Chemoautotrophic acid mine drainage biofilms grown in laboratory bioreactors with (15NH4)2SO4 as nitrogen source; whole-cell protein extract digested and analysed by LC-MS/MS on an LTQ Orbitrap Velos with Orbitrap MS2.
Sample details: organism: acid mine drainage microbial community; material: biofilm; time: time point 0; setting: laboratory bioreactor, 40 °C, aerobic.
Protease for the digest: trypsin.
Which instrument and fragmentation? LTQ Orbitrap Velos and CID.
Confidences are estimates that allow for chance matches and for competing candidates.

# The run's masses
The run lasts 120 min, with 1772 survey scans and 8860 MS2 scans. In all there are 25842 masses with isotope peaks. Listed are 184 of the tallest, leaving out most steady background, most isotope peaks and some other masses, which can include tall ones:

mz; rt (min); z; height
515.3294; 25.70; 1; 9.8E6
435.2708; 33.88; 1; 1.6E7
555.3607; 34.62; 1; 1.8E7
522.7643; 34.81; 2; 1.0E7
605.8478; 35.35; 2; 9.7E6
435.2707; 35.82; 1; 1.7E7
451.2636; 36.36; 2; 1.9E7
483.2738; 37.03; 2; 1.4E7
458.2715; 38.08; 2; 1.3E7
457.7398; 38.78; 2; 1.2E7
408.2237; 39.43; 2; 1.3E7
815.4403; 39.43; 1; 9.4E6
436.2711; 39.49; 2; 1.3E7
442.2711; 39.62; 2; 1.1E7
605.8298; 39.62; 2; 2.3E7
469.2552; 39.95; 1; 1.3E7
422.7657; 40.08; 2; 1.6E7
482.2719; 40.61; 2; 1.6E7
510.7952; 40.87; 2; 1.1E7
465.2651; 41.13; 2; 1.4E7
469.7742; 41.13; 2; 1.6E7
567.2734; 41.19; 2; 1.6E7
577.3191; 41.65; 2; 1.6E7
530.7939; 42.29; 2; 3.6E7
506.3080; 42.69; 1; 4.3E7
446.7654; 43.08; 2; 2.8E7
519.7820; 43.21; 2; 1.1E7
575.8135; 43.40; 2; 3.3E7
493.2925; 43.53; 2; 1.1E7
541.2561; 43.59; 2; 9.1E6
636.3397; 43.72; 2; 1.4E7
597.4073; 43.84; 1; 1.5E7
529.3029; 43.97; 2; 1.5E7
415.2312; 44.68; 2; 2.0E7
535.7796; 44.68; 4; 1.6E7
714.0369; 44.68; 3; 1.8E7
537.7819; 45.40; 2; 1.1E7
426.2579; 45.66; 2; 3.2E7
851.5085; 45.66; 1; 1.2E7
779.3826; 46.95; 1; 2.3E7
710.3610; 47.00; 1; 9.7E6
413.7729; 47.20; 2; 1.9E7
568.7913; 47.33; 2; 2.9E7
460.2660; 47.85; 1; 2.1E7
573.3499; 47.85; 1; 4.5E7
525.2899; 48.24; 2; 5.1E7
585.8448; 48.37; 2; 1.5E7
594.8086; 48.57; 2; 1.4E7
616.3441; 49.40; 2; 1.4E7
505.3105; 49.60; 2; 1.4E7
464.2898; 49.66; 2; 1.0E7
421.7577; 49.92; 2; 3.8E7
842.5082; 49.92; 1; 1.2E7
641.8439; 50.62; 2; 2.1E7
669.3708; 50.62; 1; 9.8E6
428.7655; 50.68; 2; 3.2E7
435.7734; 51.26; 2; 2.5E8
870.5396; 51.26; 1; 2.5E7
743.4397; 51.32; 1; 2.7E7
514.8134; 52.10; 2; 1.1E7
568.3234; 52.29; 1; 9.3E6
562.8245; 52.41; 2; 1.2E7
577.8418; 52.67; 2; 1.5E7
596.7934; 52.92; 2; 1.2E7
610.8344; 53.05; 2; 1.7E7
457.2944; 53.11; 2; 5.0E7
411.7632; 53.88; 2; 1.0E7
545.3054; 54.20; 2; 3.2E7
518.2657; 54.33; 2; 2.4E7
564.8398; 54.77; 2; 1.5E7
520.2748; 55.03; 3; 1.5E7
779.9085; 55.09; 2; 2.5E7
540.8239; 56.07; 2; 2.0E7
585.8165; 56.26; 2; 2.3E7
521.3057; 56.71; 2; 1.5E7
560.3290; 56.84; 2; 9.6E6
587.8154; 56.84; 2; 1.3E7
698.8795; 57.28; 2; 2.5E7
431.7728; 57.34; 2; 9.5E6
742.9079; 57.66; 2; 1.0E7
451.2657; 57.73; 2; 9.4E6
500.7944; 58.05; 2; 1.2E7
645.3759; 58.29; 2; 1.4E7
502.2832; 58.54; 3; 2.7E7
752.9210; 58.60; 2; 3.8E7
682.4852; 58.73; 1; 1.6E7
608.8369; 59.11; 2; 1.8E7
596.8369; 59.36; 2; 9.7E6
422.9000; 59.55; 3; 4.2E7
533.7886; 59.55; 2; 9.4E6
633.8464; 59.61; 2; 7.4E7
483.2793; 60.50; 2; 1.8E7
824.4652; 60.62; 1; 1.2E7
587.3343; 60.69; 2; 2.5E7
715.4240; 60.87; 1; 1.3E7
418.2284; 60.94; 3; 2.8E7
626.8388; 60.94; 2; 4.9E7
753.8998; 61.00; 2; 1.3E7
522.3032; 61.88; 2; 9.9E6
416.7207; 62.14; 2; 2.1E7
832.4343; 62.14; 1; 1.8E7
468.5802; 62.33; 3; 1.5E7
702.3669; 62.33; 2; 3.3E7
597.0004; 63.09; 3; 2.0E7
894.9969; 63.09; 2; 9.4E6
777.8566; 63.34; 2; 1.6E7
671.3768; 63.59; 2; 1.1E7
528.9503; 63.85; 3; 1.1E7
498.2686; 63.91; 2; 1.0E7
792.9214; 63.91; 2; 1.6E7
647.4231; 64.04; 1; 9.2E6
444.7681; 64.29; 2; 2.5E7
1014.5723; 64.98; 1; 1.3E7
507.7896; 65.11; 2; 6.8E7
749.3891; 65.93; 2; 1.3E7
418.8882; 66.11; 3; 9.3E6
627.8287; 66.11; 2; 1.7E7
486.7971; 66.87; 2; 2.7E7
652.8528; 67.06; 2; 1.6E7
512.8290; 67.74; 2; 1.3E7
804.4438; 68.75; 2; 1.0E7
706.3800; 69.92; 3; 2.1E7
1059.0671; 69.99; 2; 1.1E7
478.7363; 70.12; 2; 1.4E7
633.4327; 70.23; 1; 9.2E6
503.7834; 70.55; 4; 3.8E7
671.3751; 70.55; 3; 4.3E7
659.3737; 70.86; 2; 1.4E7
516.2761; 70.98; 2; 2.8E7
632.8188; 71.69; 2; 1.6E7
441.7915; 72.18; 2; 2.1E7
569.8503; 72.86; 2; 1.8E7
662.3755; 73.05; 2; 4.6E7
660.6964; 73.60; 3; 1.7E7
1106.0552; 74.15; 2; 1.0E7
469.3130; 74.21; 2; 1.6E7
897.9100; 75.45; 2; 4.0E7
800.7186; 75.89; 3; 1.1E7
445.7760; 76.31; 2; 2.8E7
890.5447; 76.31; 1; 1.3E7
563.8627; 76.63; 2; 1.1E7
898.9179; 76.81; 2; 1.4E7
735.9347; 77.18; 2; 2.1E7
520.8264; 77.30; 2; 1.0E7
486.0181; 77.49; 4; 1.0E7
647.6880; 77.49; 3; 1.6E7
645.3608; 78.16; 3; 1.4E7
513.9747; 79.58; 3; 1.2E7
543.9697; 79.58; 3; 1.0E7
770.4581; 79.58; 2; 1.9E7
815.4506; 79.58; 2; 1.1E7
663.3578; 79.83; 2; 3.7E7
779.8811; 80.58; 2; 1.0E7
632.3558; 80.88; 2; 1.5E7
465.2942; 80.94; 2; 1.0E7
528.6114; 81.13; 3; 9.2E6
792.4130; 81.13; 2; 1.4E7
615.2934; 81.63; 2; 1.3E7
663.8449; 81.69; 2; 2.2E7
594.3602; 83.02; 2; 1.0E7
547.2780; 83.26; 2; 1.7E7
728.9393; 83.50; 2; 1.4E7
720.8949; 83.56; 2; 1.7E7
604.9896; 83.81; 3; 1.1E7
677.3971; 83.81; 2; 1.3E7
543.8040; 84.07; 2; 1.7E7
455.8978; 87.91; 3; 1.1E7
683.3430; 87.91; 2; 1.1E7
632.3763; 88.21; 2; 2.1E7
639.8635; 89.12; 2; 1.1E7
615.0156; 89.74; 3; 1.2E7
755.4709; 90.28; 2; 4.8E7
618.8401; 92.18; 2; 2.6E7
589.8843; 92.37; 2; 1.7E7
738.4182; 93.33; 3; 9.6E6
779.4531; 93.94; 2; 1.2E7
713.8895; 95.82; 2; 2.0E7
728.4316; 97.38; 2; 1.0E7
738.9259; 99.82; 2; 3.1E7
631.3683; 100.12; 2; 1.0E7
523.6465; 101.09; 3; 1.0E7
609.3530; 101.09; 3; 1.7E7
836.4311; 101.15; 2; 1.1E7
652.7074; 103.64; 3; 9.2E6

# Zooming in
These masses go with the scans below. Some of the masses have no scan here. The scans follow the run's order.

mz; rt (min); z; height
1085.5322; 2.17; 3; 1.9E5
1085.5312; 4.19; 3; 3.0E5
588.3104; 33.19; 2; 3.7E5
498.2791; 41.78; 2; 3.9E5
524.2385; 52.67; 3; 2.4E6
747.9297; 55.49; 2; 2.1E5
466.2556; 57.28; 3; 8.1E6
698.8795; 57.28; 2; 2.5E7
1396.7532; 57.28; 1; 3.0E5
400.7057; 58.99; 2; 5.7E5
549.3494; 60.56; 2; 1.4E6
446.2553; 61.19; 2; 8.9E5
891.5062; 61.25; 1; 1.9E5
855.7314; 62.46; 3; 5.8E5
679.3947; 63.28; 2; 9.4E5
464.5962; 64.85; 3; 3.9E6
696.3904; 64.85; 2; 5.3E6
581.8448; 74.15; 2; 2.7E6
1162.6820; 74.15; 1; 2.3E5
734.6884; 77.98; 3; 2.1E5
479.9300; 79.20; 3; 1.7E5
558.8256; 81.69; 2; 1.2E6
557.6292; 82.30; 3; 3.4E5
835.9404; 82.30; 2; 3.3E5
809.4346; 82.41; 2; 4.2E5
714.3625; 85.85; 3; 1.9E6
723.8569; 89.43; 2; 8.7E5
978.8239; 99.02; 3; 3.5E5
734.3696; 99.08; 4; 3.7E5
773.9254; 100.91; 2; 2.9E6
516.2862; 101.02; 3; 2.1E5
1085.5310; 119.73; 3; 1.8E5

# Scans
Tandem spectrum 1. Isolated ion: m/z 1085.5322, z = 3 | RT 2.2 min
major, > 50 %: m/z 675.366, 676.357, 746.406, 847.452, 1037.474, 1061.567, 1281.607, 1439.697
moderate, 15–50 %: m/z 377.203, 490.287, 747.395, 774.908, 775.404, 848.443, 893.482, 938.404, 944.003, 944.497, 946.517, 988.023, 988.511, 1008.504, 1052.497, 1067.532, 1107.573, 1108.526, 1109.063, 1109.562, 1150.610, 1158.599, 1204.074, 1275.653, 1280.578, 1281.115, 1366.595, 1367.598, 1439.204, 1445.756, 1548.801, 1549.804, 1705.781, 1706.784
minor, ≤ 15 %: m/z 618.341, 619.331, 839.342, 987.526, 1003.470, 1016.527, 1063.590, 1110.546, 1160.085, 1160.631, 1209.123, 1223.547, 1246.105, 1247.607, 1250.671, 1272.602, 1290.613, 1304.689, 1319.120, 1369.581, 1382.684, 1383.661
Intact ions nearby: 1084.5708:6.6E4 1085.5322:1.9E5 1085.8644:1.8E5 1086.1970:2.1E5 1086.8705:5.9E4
Peptide call: TSGEMFWVVSNGSPLQPAMVGFVSAGQITEK
Est. probability: 85%
Other candidates: TAGEM[+15.9949]FWVVSNGSPLQPAMVGFVSAGQITEK 5%
Peak identities (first sequence): y3 +TEK = 377.203 | y4 +I = 490.287 | y5 +Q = 618.341 | y6 +G = 675.366 | y7 +A = 746.406 | y22^2 = 1109.562 | b7 = 839.342 | b8 +V = 938.404 | b9 +V = 1037.474 | y10-H2O = 1061.567

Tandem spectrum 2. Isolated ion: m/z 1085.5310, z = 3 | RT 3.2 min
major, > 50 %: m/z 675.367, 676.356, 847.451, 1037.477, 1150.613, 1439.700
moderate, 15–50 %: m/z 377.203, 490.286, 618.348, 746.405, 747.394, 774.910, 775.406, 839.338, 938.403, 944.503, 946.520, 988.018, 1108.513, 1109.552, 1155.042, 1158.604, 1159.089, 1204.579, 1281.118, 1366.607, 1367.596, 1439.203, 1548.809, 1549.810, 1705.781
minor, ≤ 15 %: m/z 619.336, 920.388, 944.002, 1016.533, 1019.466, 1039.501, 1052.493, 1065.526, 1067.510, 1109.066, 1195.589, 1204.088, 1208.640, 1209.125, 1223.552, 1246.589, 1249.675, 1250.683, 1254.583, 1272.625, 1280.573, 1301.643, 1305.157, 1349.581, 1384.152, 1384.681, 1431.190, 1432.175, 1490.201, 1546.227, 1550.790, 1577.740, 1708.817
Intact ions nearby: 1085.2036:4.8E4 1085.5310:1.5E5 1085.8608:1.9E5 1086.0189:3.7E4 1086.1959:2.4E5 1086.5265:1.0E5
The same precursor as scan 1. Shared peaks include scan 1's b8, b9, y3, y4, y5, y6, y7 and y22^2.
Peptide call: TSGEMFWVVSNGSPLQPAMVGFVSAGQITEK
Est. probability: 85%
Other candidates: TAGEM[+15.9949]FWVVSNGSPLQPAMVGFVSAGQITEK 5%
More than one sequence is compatible with the scan.
Peak identities (first sequence): y3 +TEK = 377.203 | y4 +I = 490.286 | y5 +Q = 618.348 | y6 +G = 675.367 | y7 +A = 746.405 | y22^2 = 1109.552 | y23^2 +V = 1159.089 | y24^2 +V = 1208.640 | b7 = 839.338 | b8 +V = 938.403 | b9 +V = 1037.477 | b8-H2O = 920.388 | b9-H2O = 1019.466

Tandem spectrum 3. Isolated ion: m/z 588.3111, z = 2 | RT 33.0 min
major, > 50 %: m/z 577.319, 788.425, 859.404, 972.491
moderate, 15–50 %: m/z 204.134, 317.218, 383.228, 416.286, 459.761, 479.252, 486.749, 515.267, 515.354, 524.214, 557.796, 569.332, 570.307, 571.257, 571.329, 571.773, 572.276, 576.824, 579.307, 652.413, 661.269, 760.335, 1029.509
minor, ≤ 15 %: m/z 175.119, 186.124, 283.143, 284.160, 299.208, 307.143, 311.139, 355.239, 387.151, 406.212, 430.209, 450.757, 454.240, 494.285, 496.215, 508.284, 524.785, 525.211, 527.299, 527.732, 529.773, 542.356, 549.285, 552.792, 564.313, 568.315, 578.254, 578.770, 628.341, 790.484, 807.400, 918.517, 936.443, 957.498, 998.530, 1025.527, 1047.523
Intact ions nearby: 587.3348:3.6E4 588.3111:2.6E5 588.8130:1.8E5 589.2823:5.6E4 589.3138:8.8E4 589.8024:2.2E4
Peptide call: AGEEHHVVIGK
Est. probability: 99%
Peak identities: y2 +GK = 204.134 | y3 +I = 317.218 | y4 +V = 416.286 | y5 +V = 515.354 | y6 +H = 652.413 | y8 +EH = 918.517 | y8^2 = 459.761 | y10^2 +GE = 552.792 | b4 = 387.151 | b5 +H = 524.214 | b6 +H = 661.269 | b7 +V = 760.335 | b8 +V = 859.404 | b8^2 = 430.209 | b9 +I = 972.491 | b9^2 = 486.749 | b10 +G = 1029.509 | y2-H2O = 186.124 | y3-H2O = 299.208 | y8-H2O^2 = 450.757 | a5 = 496.215 | precursor-H2O^2 = 579.307

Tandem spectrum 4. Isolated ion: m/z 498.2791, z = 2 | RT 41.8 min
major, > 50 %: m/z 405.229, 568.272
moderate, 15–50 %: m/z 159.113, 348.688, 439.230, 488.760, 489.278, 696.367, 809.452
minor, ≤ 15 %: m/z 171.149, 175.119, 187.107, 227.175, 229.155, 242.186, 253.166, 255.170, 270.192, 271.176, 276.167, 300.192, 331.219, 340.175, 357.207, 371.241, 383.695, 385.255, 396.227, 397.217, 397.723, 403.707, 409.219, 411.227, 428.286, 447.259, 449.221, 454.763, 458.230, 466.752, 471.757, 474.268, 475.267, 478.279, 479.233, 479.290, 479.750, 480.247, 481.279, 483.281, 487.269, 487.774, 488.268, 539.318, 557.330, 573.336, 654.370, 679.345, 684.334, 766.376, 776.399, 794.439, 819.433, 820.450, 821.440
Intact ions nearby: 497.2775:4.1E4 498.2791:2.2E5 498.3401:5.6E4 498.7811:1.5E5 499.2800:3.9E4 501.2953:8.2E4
Peptide call: SVLKEYTR
Est. probability: 99%
Peak identities: y1 +R = 175.119 | y2 +T = 276.167 | y3 +Y = 439.230 | y4 +E = 568.272 | y5 +K = 696.367 | y5^2 = 348.688 | y6 +L = 809.452 | y6^2 = 405.229 | y7^2 +V = 454.763 | b2 +SV = 187.107 | b3 +L = 300.192 | b4 +K = 428.286 | b5 +E = 557.330 | b7 +YT = 821.440 | b7^2 = 411.227 | y5-NH3 = 679.345 | y5-NH3^2 = 340.175 | y6-H2O^2 = 396.227 | b5-H2O = 539.318 | a2 = 159.113 | precursor-H2O^2 = 489.278 | internal LK = 242.186

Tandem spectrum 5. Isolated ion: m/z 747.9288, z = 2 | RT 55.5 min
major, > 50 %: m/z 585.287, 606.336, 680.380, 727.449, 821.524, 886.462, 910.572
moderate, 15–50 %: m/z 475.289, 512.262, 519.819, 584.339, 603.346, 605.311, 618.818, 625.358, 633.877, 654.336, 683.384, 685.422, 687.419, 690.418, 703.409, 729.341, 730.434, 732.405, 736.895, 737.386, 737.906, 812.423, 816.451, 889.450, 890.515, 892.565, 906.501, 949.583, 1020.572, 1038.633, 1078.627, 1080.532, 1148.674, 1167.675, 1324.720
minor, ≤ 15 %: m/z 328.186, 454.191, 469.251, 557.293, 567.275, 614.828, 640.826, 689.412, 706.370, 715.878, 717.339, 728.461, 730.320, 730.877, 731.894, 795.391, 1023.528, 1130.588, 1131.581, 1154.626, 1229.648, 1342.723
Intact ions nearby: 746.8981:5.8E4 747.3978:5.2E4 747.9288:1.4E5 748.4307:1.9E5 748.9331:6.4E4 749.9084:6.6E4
Peptide call: DLVEGAPKPIKTGVA
Est. probability: 99%
Peak identities: y5 = 475.289 | y7 +PI = 685.422 | y9 +PK = 910.572 | y11 +GA = 1038.633 | y11^2 = 519.819 | y12 +E = 1167.675 | y12^2 = 584.339 | y13^2 +V = 633.877 | y14^2 +L = 690.418 | b3 +DLV = 328.186 | b6 +EGA = 585.287 | b10 = 1020.572 | b11 +K = 1148.674 | b12^2 +T = 625.358 | b14^2 +GV = 703.409 | y9-H2O = 892.565 | b6-H2O = 567.275 | a6 = 557.293

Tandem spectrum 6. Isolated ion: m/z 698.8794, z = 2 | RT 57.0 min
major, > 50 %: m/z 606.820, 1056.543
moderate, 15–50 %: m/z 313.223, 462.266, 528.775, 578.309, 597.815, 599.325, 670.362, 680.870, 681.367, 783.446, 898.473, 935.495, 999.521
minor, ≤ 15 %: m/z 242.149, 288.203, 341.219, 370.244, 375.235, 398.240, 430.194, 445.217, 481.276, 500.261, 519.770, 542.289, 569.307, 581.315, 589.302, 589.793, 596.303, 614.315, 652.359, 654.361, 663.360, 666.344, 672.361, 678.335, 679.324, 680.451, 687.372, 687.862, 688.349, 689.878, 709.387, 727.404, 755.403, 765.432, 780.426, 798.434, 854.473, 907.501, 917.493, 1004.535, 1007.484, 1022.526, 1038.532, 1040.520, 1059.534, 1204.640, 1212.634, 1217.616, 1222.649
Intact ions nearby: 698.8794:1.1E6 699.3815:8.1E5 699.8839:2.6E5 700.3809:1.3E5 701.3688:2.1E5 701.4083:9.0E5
Peptide call: ALGVGTDLAHSSIR
Est. probability: 99%
Peak identities: y2 +IR = 288.203 | y3 +S = 375.235 | y4 +S = 462.266 | y5 +H = 599.325 | y6 +A = 670.362 | y7 +L = 783.446 | y8 +D = 898.473 | y9 +T = 999.521 | y9^2 = 500.261 | y10 +G = 1056.543 | y10^2 = 528.775 | y11^2 +V = 578.309 | y12 +G = 1212.634 | y12^2 = 606.820 | y13^2 +L = 663.360 | b3 +ALG = 242.149 | b4 +V = 341.219 | b5 +G = 398.240 | b7 +TD = 614.315 | b8 +L = 727.404 | b9 +A = 798.434 | b10 +H = 935.495 | b11 +S = 1022.526 | b13 +SI = 1222.649 | y5-H2O = 581.315 | y7-H2O = 765.432 | y10-H2O = 1038.532 | y10-H2O^2 = 519.770 | y11-H2O^2 = 569.307 | y12-H2O^2 = 597.815 | y13-H2O^2 = 654.361 | b6-H2O = 481.276 | b7-H2O = 596.303 | b8-H2O = 709.387 | b9-H2O = 780.426 | b13-H2O = 1204.640 | a4 = 313.223 | a5 = 370.244 | a10 = 907.501 | precursor-H2O^2 = 689.878

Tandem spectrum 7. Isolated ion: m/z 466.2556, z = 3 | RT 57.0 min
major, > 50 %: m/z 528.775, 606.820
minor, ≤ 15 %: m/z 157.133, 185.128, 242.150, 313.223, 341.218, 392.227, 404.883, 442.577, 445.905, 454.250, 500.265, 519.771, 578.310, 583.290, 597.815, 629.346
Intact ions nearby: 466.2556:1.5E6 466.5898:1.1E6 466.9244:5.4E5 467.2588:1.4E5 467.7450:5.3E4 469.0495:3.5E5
The same neutral mass as scan 6, in a different charge state and at about the same time. Shared peaks include that scan's b3, b4, y9^2, y10^2, y11^2 and y12^2.
Peptide call: ALGVGTDLAHSSIR
Est. probability: 90%
Peak identities: y7^2 = 392.227 | y9^2 +TD = 500.265 | y10^2 +G = 528.775 | y11^2 +V = 578.310 | y12^2 +G = 606.820 | y12^3 = 404.883 | y13^3 +L = 442.577 | b2 +AL = 185.128 | b3 +G = 242.150 | b4 +V = 341.218 | y10-H2O^2 = 519.771 | y12-H2O^2 = 597.815 | a2 = 157.133 | a4 = 313.223

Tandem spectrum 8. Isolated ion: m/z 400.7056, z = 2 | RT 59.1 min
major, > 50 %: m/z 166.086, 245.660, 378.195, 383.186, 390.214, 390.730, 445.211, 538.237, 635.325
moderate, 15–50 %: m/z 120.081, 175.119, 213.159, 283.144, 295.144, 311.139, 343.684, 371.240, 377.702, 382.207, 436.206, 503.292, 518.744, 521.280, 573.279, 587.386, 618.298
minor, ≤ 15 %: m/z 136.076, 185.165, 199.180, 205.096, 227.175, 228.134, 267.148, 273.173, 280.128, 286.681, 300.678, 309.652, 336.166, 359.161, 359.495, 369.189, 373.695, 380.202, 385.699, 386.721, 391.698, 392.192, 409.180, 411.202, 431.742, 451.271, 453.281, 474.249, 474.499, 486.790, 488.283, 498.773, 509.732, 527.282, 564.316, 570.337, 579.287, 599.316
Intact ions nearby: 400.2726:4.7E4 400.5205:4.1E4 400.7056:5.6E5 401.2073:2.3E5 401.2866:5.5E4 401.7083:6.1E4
Peptide call: unidentified

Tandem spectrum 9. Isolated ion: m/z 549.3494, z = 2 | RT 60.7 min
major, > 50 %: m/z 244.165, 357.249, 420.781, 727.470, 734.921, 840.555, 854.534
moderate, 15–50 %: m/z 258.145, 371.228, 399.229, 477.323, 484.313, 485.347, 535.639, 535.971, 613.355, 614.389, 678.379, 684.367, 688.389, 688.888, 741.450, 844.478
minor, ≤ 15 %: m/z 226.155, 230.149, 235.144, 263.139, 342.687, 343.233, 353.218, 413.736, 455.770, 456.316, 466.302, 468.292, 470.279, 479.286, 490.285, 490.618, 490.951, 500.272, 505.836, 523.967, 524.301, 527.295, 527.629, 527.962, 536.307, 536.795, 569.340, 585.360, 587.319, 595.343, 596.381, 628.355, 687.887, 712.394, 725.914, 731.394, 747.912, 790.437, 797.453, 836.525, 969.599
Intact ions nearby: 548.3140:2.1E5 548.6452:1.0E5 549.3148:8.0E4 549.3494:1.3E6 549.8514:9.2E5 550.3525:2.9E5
Peptide call: SGIILEKLPK
Est. probability: 99%
Peak identities: y2 +PK = 244.165 | y3 +L = 357.249 | y4 +K = 485.347 | y5 +E = 614.389 | y6 +L = 727.470 | y7 +I = 840.555 | y7^2 = 420.781 | y8^2 +I = 477.323 | y9^2 +G = 505.836 | b3 +SGI = 258.145 | b4 +I = 371.228 | b5 +L = 484.313 | b6 +E = 613.355 | b7 +K = 741.450 | b8 +L = 854.534 | y2-H2O = 226.155 | y5-H2O = 596.381 | b4-H2O = 353.218 | b5-H2O = 466.302 | b6-H2O = 595.343 | b8-H2O = 836.525 | a3 = 230.149 | a4 = 343.233 | a5 = 456.316 | a6 = 585.360

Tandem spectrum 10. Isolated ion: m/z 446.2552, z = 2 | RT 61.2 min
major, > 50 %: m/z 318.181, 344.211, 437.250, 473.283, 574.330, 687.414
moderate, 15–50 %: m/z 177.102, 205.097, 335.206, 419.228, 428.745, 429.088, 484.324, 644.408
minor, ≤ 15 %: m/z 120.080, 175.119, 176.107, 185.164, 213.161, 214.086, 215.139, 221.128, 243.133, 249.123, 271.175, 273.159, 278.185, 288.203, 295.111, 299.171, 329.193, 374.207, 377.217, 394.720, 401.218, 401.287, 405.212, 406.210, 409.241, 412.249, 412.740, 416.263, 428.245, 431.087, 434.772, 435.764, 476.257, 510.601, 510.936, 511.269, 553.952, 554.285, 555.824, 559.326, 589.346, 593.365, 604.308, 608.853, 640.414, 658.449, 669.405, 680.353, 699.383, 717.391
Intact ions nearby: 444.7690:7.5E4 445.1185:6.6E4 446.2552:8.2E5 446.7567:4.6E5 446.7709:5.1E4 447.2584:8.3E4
Peptide call: GFLTGQIR
Est. probability: 99%
Peak identities: y1 +R = 175.119 | y2 +I = 288.203 | y3 +Q = 416.263 | y4 +G = 473.283 | y5 +T = 574.330 | y6 +L = 687.414 | y6^2 = 344.211 | b2 +GF = 205.097 | b3 +L = 318.181 | b4 +T = 419.228 | b6 +GQ = 604.308 | b7 +I = 717.391 | y2-NH3 = 271.175 | y6-H2O = 669.405 | y6-H2O^2 = 335.206 | b4-H2O = 401.218 | b7-H2O = 699.383 | a2 = 177.102 | precursor-H2O^2 = 437.250 | internal LT = 215.139 | internal GQI = 299.171 | F immonium = 120.080

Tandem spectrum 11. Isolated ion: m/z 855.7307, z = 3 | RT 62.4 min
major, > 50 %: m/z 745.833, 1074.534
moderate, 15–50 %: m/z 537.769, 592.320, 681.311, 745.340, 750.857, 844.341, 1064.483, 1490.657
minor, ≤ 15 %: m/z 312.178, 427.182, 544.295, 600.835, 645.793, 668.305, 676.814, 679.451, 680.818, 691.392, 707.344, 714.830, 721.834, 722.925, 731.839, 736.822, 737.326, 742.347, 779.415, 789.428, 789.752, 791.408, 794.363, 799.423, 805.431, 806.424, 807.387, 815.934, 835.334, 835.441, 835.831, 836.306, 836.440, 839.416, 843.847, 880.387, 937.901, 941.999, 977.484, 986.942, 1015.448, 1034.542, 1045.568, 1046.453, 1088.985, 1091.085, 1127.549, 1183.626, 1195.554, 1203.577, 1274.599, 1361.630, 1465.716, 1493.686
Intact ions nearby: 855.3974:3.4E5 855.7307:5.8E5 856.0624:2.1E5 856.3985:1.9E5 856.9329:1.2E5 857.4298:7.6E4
Peptide call: SVEM[+15.9949]HHESLPQAEPGDNVGFNVR
Est. probability: 85%
Peak identities: y5 = 592.320 | y6 +V = 691.392 | y7 +N = 805.431 | y9 +GD = 977.484 | y10 +P = 1074.534 | y10^2 = 537.769 | y11 +E = 1203.577 | y12 +A = 1274.599 | b17^2 = 937.901 | b13-H2O^2 = 737.326

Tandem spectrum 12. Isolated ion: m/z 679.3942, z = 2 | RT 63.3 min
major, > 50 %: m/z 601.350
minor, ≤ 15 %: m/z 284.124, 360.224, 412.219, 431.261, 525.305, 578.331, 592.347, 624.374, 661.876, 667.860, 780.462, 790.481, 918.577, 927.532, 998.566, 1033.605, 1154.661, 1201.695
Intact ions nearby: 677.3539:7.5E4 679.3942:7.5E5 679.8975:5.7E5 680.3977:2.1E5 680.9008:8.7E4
Peptide call: GVPADKIVFAGVGK
Est. probability: 99%
Peak identities: y4 = 360.224 | y5 +A = 431.261 | y6 +F = 578.331 | y8 +IV = 790.481 | y9 +K = 918.577 | y10 +D = 1033.605 | y12 +PA = 1201.695 | y12^2 = 601.350 | b8 = 780.462 | b9 +F = 927.532 | b10 +A = 998.566 | b12 +GV = 1154.661 | y12-H2O^2 = 592.347 | internal PAD = 284.124 | internal PADK = 412.219 | internal PADKI = 525.305 | internal PADKIV = 624.374

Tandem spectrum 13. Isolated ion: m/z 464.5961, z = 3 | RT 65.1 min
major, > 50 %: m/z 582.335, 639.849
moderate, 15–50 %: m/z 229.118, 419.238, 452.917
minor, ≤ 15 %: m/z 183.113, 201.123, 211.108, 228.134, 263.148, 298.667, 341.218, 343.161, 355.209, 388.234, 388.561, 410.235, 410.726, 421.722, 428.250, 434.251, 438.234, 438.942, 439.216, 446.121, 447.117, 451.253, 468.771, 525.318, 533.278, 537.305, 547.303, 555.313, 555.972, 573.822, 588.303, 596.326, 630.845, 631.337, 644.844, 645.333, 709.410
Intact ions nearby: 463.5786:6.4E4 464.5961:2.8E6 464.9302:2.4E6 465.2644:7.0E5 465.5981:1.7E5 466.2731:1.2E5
Peptide call: IDNLVQIAHNVR
Est. probability: 99%
Peak identities: y3 +NVR = 388.234 | y4^2 +H = 263.148 | y5 +A = 596.326 | y5^2 = 298.667 | y6 +I = 709.410 | y6^2 = 355.209 | y7^2 +Q = 419.238 | y8^2 +V = 468.771 | y9^2 +L = 525.318 | y10^2 +N = 582.335 | y10^3 = 388.561 | y11^2 +D = 639.849 | b2 +ID = 229.118 | b3 +N = 343.161 | b5 +LV = 555.313 | y7-NH3^2 = 410.726 | y10-NH3^2 = 573.822 | y11-H2O^2 = 630.845 | y11-NH3^2 = 631.337 | b2-H2O = 211.108 | b4-H2O = 438.234 | b4-NH3 = 439.216 | b5-H2O = 537.305 | a2 = 201.123 | internal NL = 228.134 | internal LVQ = 341.218

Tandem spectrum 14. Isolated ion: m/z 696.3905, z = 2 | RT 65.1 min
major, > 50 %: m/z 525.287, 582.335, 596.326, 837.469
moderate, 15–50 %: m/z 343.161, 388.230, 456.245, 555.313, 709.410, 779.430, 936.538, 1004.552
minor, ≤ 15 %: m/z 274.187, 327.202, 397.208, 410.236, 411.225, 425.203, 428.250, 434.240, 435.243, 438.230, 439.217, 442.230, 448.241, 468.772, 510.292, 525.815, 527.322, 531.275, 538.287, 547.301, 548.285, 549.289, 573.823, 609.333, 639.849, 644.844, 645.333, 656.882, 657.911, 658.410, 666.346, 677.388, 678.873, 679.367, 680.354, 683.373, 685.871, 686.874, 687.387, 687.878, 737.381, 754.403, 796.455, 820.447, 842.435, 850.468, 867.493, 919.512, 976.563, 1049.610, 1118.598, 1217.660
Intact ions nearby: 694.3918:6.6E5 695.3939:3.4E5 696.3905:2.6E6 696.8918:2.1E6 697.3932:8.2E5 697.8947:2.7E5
The same neutral mass as scan 13, at another charge and at about the same time. The peaks in common include scan 13's b3, b5, y3, y5, y6, y8^2, y10^2 and y11^2.
Peptide call: IDNLVQIAHNVR
Est. probability: 99%
Peak identities: y2 +VR = 274.187 | y3 +N = 388.230 | y4 +H = 525.287 | y5 +A = 596.326 | y6 +I = 709.410 | y7 +Q = 837.469 | y8 +V = 936.538 | y8^2 = 468.772 | y10^2 +NL = 582.335 | y11^2 +D = 639.849 | b3 +IDN = 343.161 | b4 +L = 456.245 | b5 +V = 555.313 | b6 +Q = 683.373 | b7 +I = 796.455 | b8 +A = 867.493 | b9 +H = 1004.552 | b10 +N = 1118.598 | b11 +V = 1217.660 | b11^2 = 609.333 | y7-NH3 = 820.447 | y8-NH3 = 919.512 | y10-NH3^2 = 573.823 | b4-H2O = 438.230 | b4-NH3 = 439.217 | b5-NH3 = 538.287 | b6-NH3 = 666.346 | b7-NH3 = 779.430 | b8-NH3 = 850.468 | a4 = 428.250 | a5 = 527.322 | a9 = 976.563 | precursor-H2O^2 = 687.387 | precursor-NH3^2 = 687.878 | internal NLV = 327.202 | internal DNLV = 442.230

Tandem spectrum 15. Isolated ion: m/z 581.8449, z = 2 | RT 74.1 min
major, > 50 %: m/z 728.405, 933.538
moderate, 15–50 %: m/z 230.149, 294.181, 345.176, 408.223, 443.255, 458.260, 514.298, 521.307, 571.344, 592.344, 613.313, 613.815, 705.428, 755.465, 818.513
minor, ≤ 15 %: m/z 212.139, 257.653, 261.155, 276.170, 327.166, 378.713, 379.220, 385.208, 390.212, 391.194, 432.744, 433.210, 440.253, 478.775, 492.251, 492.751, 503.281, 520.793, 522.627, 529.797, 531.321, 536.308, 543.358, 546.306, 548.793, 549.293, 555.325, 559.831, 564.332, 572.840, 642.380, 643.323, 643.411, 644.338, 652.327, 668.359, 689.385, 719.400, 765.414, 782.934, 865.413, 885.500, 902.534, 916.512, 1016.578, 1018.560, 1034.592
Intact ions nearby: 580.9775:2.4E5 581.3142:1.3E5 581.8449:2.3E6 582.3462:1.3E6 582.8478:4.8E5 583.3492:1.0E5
Peptide call: TKDLIALFNK
Est. probability: 99%
Peak identities: y2 +NK = 261.155 | y3 +F = 408.223 | y4 +L = 521.307 | y5 +A = 592.344 | y6 +I = 705.428 | y7 +L = 818.513 | y8 +D = 933.538 | y9^2 +K = 531.321 | b2 +TK = 230.149 | b3 +D = 345.176 | b4 +L = 458.260 | b5 +I = 571.344 | b6 +A = 642.380 | b7 +L = 755.465 | b8 +F = 902.534 | b9 +N = 1016.578 | y3-H2O = 390.212 | y3-NH3 = 391.194 | y8-NH3 = 916.512 | b2-H2O = 212.139 | b3-H2O = 327.166 | b4-H2O = 440.253 | b8-NH3 = 885.500 | b8-NH3^2 = 443.255 | precursor-H2O^2 = 572.840

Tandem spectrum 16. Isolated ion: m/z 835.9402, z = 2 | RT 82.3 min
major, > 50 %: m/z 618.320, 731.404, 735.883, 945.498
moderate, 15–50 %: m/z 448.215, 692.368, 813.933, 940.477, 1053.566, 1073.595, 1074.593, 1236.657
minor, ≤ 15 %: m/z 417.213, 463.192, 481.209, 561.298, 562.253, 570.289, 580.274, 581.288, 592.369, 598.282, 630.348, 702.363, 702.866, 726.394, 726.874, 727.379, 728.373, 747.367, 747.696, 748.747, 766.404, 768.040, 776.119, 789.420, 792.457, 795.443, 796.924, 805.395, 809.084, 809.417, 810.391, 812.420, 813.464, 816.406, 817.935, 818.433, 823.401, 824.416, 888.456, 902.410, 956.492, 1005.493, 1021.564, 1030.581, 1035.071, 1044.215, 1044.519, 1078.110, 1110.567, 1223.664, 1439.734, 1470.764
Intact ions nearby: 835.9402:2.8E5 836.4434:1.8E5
Peptide call: TVSFYKDVLGLSEGR
Est. probability: 99%
Peak identities: y4 = 448.215 | y5 +L = 561.298 | y6 +G = 618.320 | y7 +L = 731.404 | y9 +DV = 945.498 | y10 +K = 1073.595 | y11 +Y = 1236.657 | y12^2 +F = 692.368 | y13 +S = 1470.764 | y13^2 = 735.883 | b5 = 598.282 | b8 +KDV = 940.477 | b9 +L = 1053.566 | b11 +GL = 1223.664 | b13 +SE = 1439.734 | y13-H2O^2 = 726.874 | b4-H2O = 417.213 | b5-H2O = 580.274 | b7-H2O = 823.401 | a5 = 570.289 | y13-H2O^2 iso1 = 727.379 | y10 iso1 = 1074.593

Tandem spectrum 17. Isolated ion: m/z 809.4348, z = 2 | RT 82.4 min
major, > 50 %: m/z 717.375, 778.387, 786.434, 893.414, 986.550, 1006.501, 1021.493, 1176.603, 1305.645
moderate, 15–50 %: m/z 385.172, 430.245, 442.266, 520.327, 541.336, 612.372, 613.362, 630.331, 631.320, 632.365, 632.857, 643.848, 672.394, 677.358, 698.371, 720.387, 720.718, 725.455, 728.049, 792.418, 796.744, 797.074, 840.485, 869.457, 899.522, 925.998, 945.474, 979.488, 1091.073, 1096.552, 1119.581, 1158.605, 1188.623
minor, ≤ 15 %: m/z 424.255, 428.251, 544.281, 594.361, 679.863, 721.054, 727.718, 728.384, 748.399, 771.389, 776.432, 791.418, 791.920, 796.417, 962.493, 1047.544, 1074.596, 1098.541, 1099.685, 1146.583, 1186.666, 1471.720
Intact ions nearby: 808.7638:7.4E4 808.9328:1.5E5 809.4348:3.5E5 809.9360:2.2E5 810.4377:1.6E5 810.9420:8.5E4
Peptide call: ALKEGIIDFSNPWK
Est. probability: 99%
Peak identities: y3 +PWK = 430.245 | y5 +SN = 631.320 | y6 +F = 778.387 | y7 +D = 893.414 | y8 +I = 1006.501 | y9 +I = 1119.581 | y10 +G = 1176.603 | y11 +E = 1305.645 | y12^2 +K = 717.375 | b4 = 442.266 | b6 +GI = 612.372 | b7 +I = 725.455 | b8 +D = 840.485 | b11 +FSN = 1188.623 | b4-H2O = 424.255 | b6-H2O = 594.361 | internal LKEG = 428.251

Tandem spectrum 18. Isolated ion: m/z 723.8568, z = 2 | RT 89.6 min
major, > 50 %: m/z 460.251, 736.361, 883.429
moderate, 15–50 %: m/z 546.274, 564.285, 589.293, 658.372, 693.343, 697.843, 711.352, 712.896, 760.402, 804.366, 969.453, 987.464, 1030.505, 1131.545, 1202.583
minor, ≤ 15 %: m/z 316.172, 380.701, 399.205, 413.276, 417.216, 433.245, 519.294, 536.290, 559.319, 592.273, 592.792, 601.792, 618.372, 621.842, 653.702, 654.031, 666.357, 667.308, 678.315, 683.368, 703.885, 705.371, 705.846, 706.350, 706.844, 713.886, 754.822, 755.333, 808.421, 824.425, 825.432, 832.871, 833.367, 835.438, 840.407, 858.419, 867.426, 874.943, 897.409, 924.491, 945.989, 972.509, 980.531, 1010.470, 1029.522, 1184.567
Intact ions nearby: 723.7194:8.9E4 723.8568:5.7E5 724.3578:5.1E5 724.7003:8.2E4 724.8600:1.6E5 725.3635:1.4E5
Peptide call: IMATFFFEPSTR
Est. probability: 99%
Peak identities: y4 = 460.251 | y5 +E = 589.293 | y6 +F = 736.361 | y7 +F = 883.429 | y8 +F = 1030.505 | y9 +T = 1131.545 | y10 +A = 1202.583 | y10^2 = 601.792 | b3 +IMA = 316.172 | b4 +T = 417.216 | b5 +F = 564.285 | b6 +F = 711.352 | b7 +F = 858.419 | b8 +E = 987.464 | y10-H2O = 1184.567 | y10-H2O^2 = 592.792 | b4-H2O = 399.205 | b5-H2O = 546.274 | b6-H2O = 693.343 | b7-H2O = 840.407 | b8-H2O = 969.453 | a5 = 536.290

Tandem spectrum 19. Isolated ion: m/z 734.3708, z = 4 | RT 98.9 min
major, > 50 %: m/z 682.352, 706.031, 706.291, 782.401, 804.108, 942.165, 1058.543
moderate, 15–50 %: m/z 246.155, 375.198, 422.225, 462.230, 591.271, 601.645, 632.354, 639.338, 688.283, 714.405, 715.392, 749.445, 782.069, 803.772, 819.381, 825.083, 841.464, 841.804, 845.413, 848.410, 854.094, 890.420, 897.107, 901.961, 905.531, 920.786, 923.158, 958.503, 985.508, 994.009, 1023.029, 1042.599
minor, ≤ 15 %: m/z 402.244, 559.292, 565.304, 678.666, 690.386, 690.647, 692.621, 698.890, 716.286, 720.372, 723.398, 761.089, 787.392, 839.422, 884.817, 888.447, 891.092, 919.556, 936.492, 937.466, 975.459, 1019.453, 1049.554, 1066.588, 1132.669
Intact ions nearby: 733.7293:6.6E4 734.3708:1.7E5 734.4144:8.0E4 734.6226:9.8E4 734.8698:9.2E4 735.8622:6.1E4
Peptide call: AWADNKIDRNTYQILLEALDESEAR
Est. probability: 90%
Peak identities: y2 +AR = 246.155 | y3 +E = 375.198 | y4 +S = 462.230 | y5 +E = 591.271 | y7 +LD = 819.381 | y8 +A = 890.420 | y9 +E = 1019.453 | b14^2 = 845.413 | b15^2 +L = 901.961 | b15^3 = 601.645 | b16^2 +L = 958.503 | b16^3 = 639.338 | b17^2 +E = 1023.029 | b17^3 = 682.352 | b18^2 +A = 1058.543 | b18^3 = 706.031 | b20^3 +LD = 782.069 | b21^3 +E = 825.083 | b22^3 +S = 854.094 | b23^3 +E = 897.107 | b24^3 +A = 920.786 | y6-H2O = 688.283 | b20^3 iso1 = 782.401

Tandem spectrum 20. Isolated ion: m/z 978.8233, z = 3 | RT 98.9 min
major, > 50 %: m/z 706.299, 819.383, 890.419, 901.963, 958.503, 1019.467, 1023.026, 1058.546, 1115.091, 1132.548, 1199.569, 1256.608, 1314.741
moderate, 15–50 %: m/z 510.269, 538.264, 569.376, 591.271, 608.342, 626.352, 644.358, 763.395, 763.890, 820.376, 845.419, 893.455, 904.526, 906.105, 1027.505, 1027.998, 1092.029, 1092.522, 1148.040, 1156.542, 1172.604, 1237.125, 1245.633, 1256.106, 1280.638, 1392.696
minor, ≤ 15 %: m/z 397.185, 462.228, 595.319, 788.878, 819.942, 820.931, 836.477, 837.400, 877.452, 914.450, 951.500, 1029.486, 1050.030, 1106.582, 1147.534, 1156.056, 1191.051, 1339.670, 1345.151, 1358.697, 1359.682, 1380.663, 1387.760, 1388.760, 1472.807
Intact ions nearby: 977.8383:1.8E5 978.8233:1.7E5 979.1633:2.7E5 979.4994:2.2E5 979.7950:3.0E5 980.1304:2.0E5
The same neutral mass as scan 19, at another charge and at about the same time. Shared peaks include that scan's b16^2, b17^2, b18^2, y4, y5, y7, y8 and y9.
Peptide call: AWADNKIDRNTYQILLEALDESEAR
Est. probability: 99%
Peak identities: y4 = 462.228 | y5 +E = 591.271 | y6 +D = 706.299 | y7 +L = 819.383 | y8 +A = 890.419 | y9 +E = 1019.467 | y10 +L = 1132.548 | y11 +L = 1245.633 | b13^2 = 788.878 | b14^2 +I = 845.419 | b15^2 +L = 901.963 | b16^2 +L = 958.503 | b17^2 +E = 1023.026 | b18^2 +A = 1058.546 | b19^2 +L = 1115.091 | b20^2 +D = 1172.604 | b21^2 +E = 1237.125 | b22^2 +S = 1280.638 | b23^2 +E = 1345.151 | b24^2 +A = 1380.663 | b15-NH3^2 = 893.455 | b18-NH3^2 = 1050.030 | b19-NH3^2 = 1106.582

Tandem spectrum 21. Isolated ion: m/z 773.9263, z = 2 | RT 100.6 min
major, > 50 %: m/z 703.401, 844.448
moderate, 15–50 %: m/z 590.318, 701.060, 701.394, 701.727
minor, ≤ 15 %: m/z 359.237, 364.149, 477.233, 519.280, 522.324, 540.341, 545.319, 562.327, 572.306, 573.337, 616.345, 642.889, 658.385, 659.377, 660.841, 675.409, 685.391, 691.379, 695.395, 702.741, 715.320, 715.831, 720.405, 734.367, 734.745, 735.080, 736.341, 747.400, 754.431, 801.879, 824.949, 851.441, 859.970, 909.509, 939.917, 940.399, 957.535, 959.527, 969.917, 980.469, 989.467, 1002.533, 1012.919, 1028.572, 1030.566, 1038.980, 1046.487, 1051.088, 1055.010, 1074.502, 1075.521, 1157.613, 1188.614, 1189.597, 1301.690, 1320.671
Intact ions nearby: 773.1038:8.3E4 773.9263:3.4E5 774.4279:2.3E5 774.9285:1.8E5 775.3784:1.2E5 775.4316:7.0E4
Peptide call: LLYEAIPMAWIAR
Est. probability: 99%
Peak identities: y3 +IAR = 359.237 | y4 +W = 545.319 | y6 +MA = 747.400 | y7 +P = 844.448 | y8 +I = 957.535 | y9 +A = 1028.572 | y10 +E = 1157.613 | y11 +Y = 1320.671 | y11^2 = 660.841 | b4 = 519.280 | b5 +A = 590.318 | b6 +I = 703.401 | b9 +PMA = 1002.533 | b10 +W = 1188.614 | b11 +I = 1301.690 | b5-H2O = 572.306 | b6-H2O = 685.391 | a5 = 562.327 | a6 = 675.409 | internal YEA = 364.149 | internal LYEA = 477.233

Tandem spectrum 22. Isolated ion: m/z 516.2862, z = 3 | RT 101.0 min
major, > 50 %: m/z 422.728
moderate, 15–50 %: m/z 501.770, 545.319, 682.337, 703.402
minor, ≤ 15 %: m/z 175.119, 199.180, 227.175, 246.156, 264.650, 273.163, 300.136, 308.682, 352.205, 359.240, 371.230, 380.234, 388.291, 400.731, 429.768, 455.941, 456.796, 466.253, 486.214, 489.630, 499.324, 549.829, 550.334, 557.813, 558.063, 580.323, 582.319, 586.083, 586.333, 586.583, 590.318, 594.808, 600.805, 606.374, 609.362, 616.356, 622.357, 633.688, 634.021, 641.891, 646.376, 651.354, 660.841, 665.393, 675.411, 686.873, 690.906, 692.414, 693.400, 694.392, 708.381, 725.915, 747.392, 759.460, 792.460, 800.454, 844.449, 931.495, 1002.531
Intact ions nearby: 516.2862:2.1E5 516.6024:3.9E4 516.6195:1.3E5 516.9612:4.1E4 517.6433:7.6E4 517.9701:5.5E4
Same neutral mass as scan 21, at another charge and at about the same time. The peaks in common include scan 21's b5, b6, b9, y3, y4, y6, y7 and y11^2.
Peptide call: LLYEAIPMAWIAR
Est. probability: 99%
Peak identities: y1 +R = 175.119 | y2 +A = 246.156 | y3 +I = 359.240 | y4 +W = 545.319 | y4^2 = 273.163 | y5 +A = 616.356 | y5^2 = 308.682 | y6 +M = 747.392 | y7 +P = 844.449 | y7^2 = 422.728 | y11^2 = 660.841 | b2 +LL = 227.175 | b5 +YEA = 590.318 | b6 +I = 703.402 | b7 +P = 800.454 | b8 +M = 931.495 | b9 +A = 1002.531 | y4-NH3^2 = 264.650 | y12-H2O^2 = 708.381 | a2 = 199.180 | a6 = 675.411 | internal PMA = 300.136 | internal PMAW = 486.214

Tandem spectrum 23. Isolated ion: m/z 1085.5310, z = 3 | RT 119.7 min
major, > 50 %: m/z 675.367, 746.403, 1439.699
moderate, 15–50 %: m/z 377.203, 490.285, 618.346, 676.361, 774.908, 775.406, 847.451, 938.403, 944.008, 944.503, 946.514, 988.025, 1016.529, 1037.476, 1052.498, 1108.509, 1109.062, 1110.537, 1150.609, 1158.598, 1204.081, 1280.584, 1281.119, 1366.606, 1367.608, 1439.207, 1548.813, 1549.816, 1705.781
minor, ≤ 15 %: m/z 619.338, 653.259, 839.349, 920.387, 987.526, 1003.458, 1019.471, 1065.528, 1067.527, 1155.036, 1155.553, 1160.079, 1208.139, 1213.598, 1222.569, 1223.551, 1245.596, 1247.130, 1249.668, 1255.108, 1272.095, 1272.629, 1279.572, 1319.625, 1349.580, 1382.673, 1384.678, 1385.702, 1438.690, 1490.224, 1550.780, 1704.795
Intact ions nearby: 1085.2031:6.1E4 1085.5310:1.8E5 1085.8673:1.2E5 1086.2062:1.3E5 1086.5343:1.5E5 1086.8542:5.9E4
The same precursor as scan 2, but 117 min later. Recurring here: that scan's b8, b9, y3, y4, y5, y6 and y7.
Peptide call: TSGEMFWVVSNGSPLQPAMVGFVSAGQITEK
Est. probability: 70%
Other candidates: TAGEMFWVVSNGSPLQPAM[+15.9949]VGFVSAGQITEK 15%
More than one sequence is compatible with the scan.
Peak identities (first sequence): y3 +TEK = 377.203 | y4 +I = 490.285 | y5 +Q = 618.346 | y6 +G = 675.367 | y7 +A = 746.403 | b6 = 653.259 | b8 +WV = 938.403 | b9 +V = 1037.476 | b9-H2O = 1019.471

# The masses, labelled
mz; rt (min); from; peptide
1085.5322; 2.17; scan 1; TSGEMFWVVSNGSPLQPAMVGFVSAGQITEK (modification uncertain)
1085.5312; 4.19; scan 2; TSGEMFWVVSNGSPLQPAMVGFVSAGQITEK
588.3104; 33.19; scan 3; AGEEHHVVIGK
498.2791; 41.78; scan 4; SVLKEYTR
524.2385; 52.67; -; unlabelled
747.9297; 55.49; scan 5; DLVEGAPKPIKTGVA
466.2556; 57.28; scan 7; ALGVGTDLAHSSIR
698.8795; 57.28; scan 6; ALGVGTDLAHSSIR
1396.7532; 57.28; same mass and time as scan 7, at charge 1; ALGVGTDLAHSSIR
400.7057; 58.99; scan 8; unlabelled
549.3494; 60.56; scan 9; SGIILEKLPK
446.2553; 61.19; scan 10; GFLTGQIR
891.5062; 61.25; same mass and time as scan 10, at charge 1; GFLTGQIR
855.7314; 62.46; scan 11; SVEM[+15.9949]HHESLPQAEPGDNVGFNVR
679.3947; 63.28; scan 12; GVPADKIVFAGVGK
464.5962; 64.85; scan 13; IDNLVQIAHNVR
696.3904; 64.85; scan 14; IDNLVQIAHNVR
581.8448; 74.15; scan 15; TKDLIALFNK
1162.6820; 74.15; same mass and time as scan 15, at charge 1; TKDLIALFNK
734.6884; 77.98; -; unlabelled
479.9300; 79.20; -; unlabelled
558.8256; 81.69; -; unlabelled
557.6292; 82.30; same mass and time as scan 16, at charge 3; TVSFYKDVLGLSEGR
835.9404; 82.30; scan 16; TVSFYKDVLGLSEGR
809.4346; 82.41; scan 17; ALKEGIIDFSNPWK
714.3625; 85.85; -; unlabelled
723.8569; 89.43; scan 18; IMATFFFEPSTR
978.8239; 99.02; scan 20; AWADNKIDRNTYQILLEALDESEAR
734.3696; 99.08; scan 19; AWADNKIDRNTYQILLEALDESEAR
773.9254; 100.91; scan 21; LLYEAIPMAWIAR
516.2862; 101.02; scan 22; LLYEAIPMAWIAR
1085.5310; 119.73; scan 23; TSGEMFWVVSNGSPLQPAMVGFVSAGQITEK (uncertain)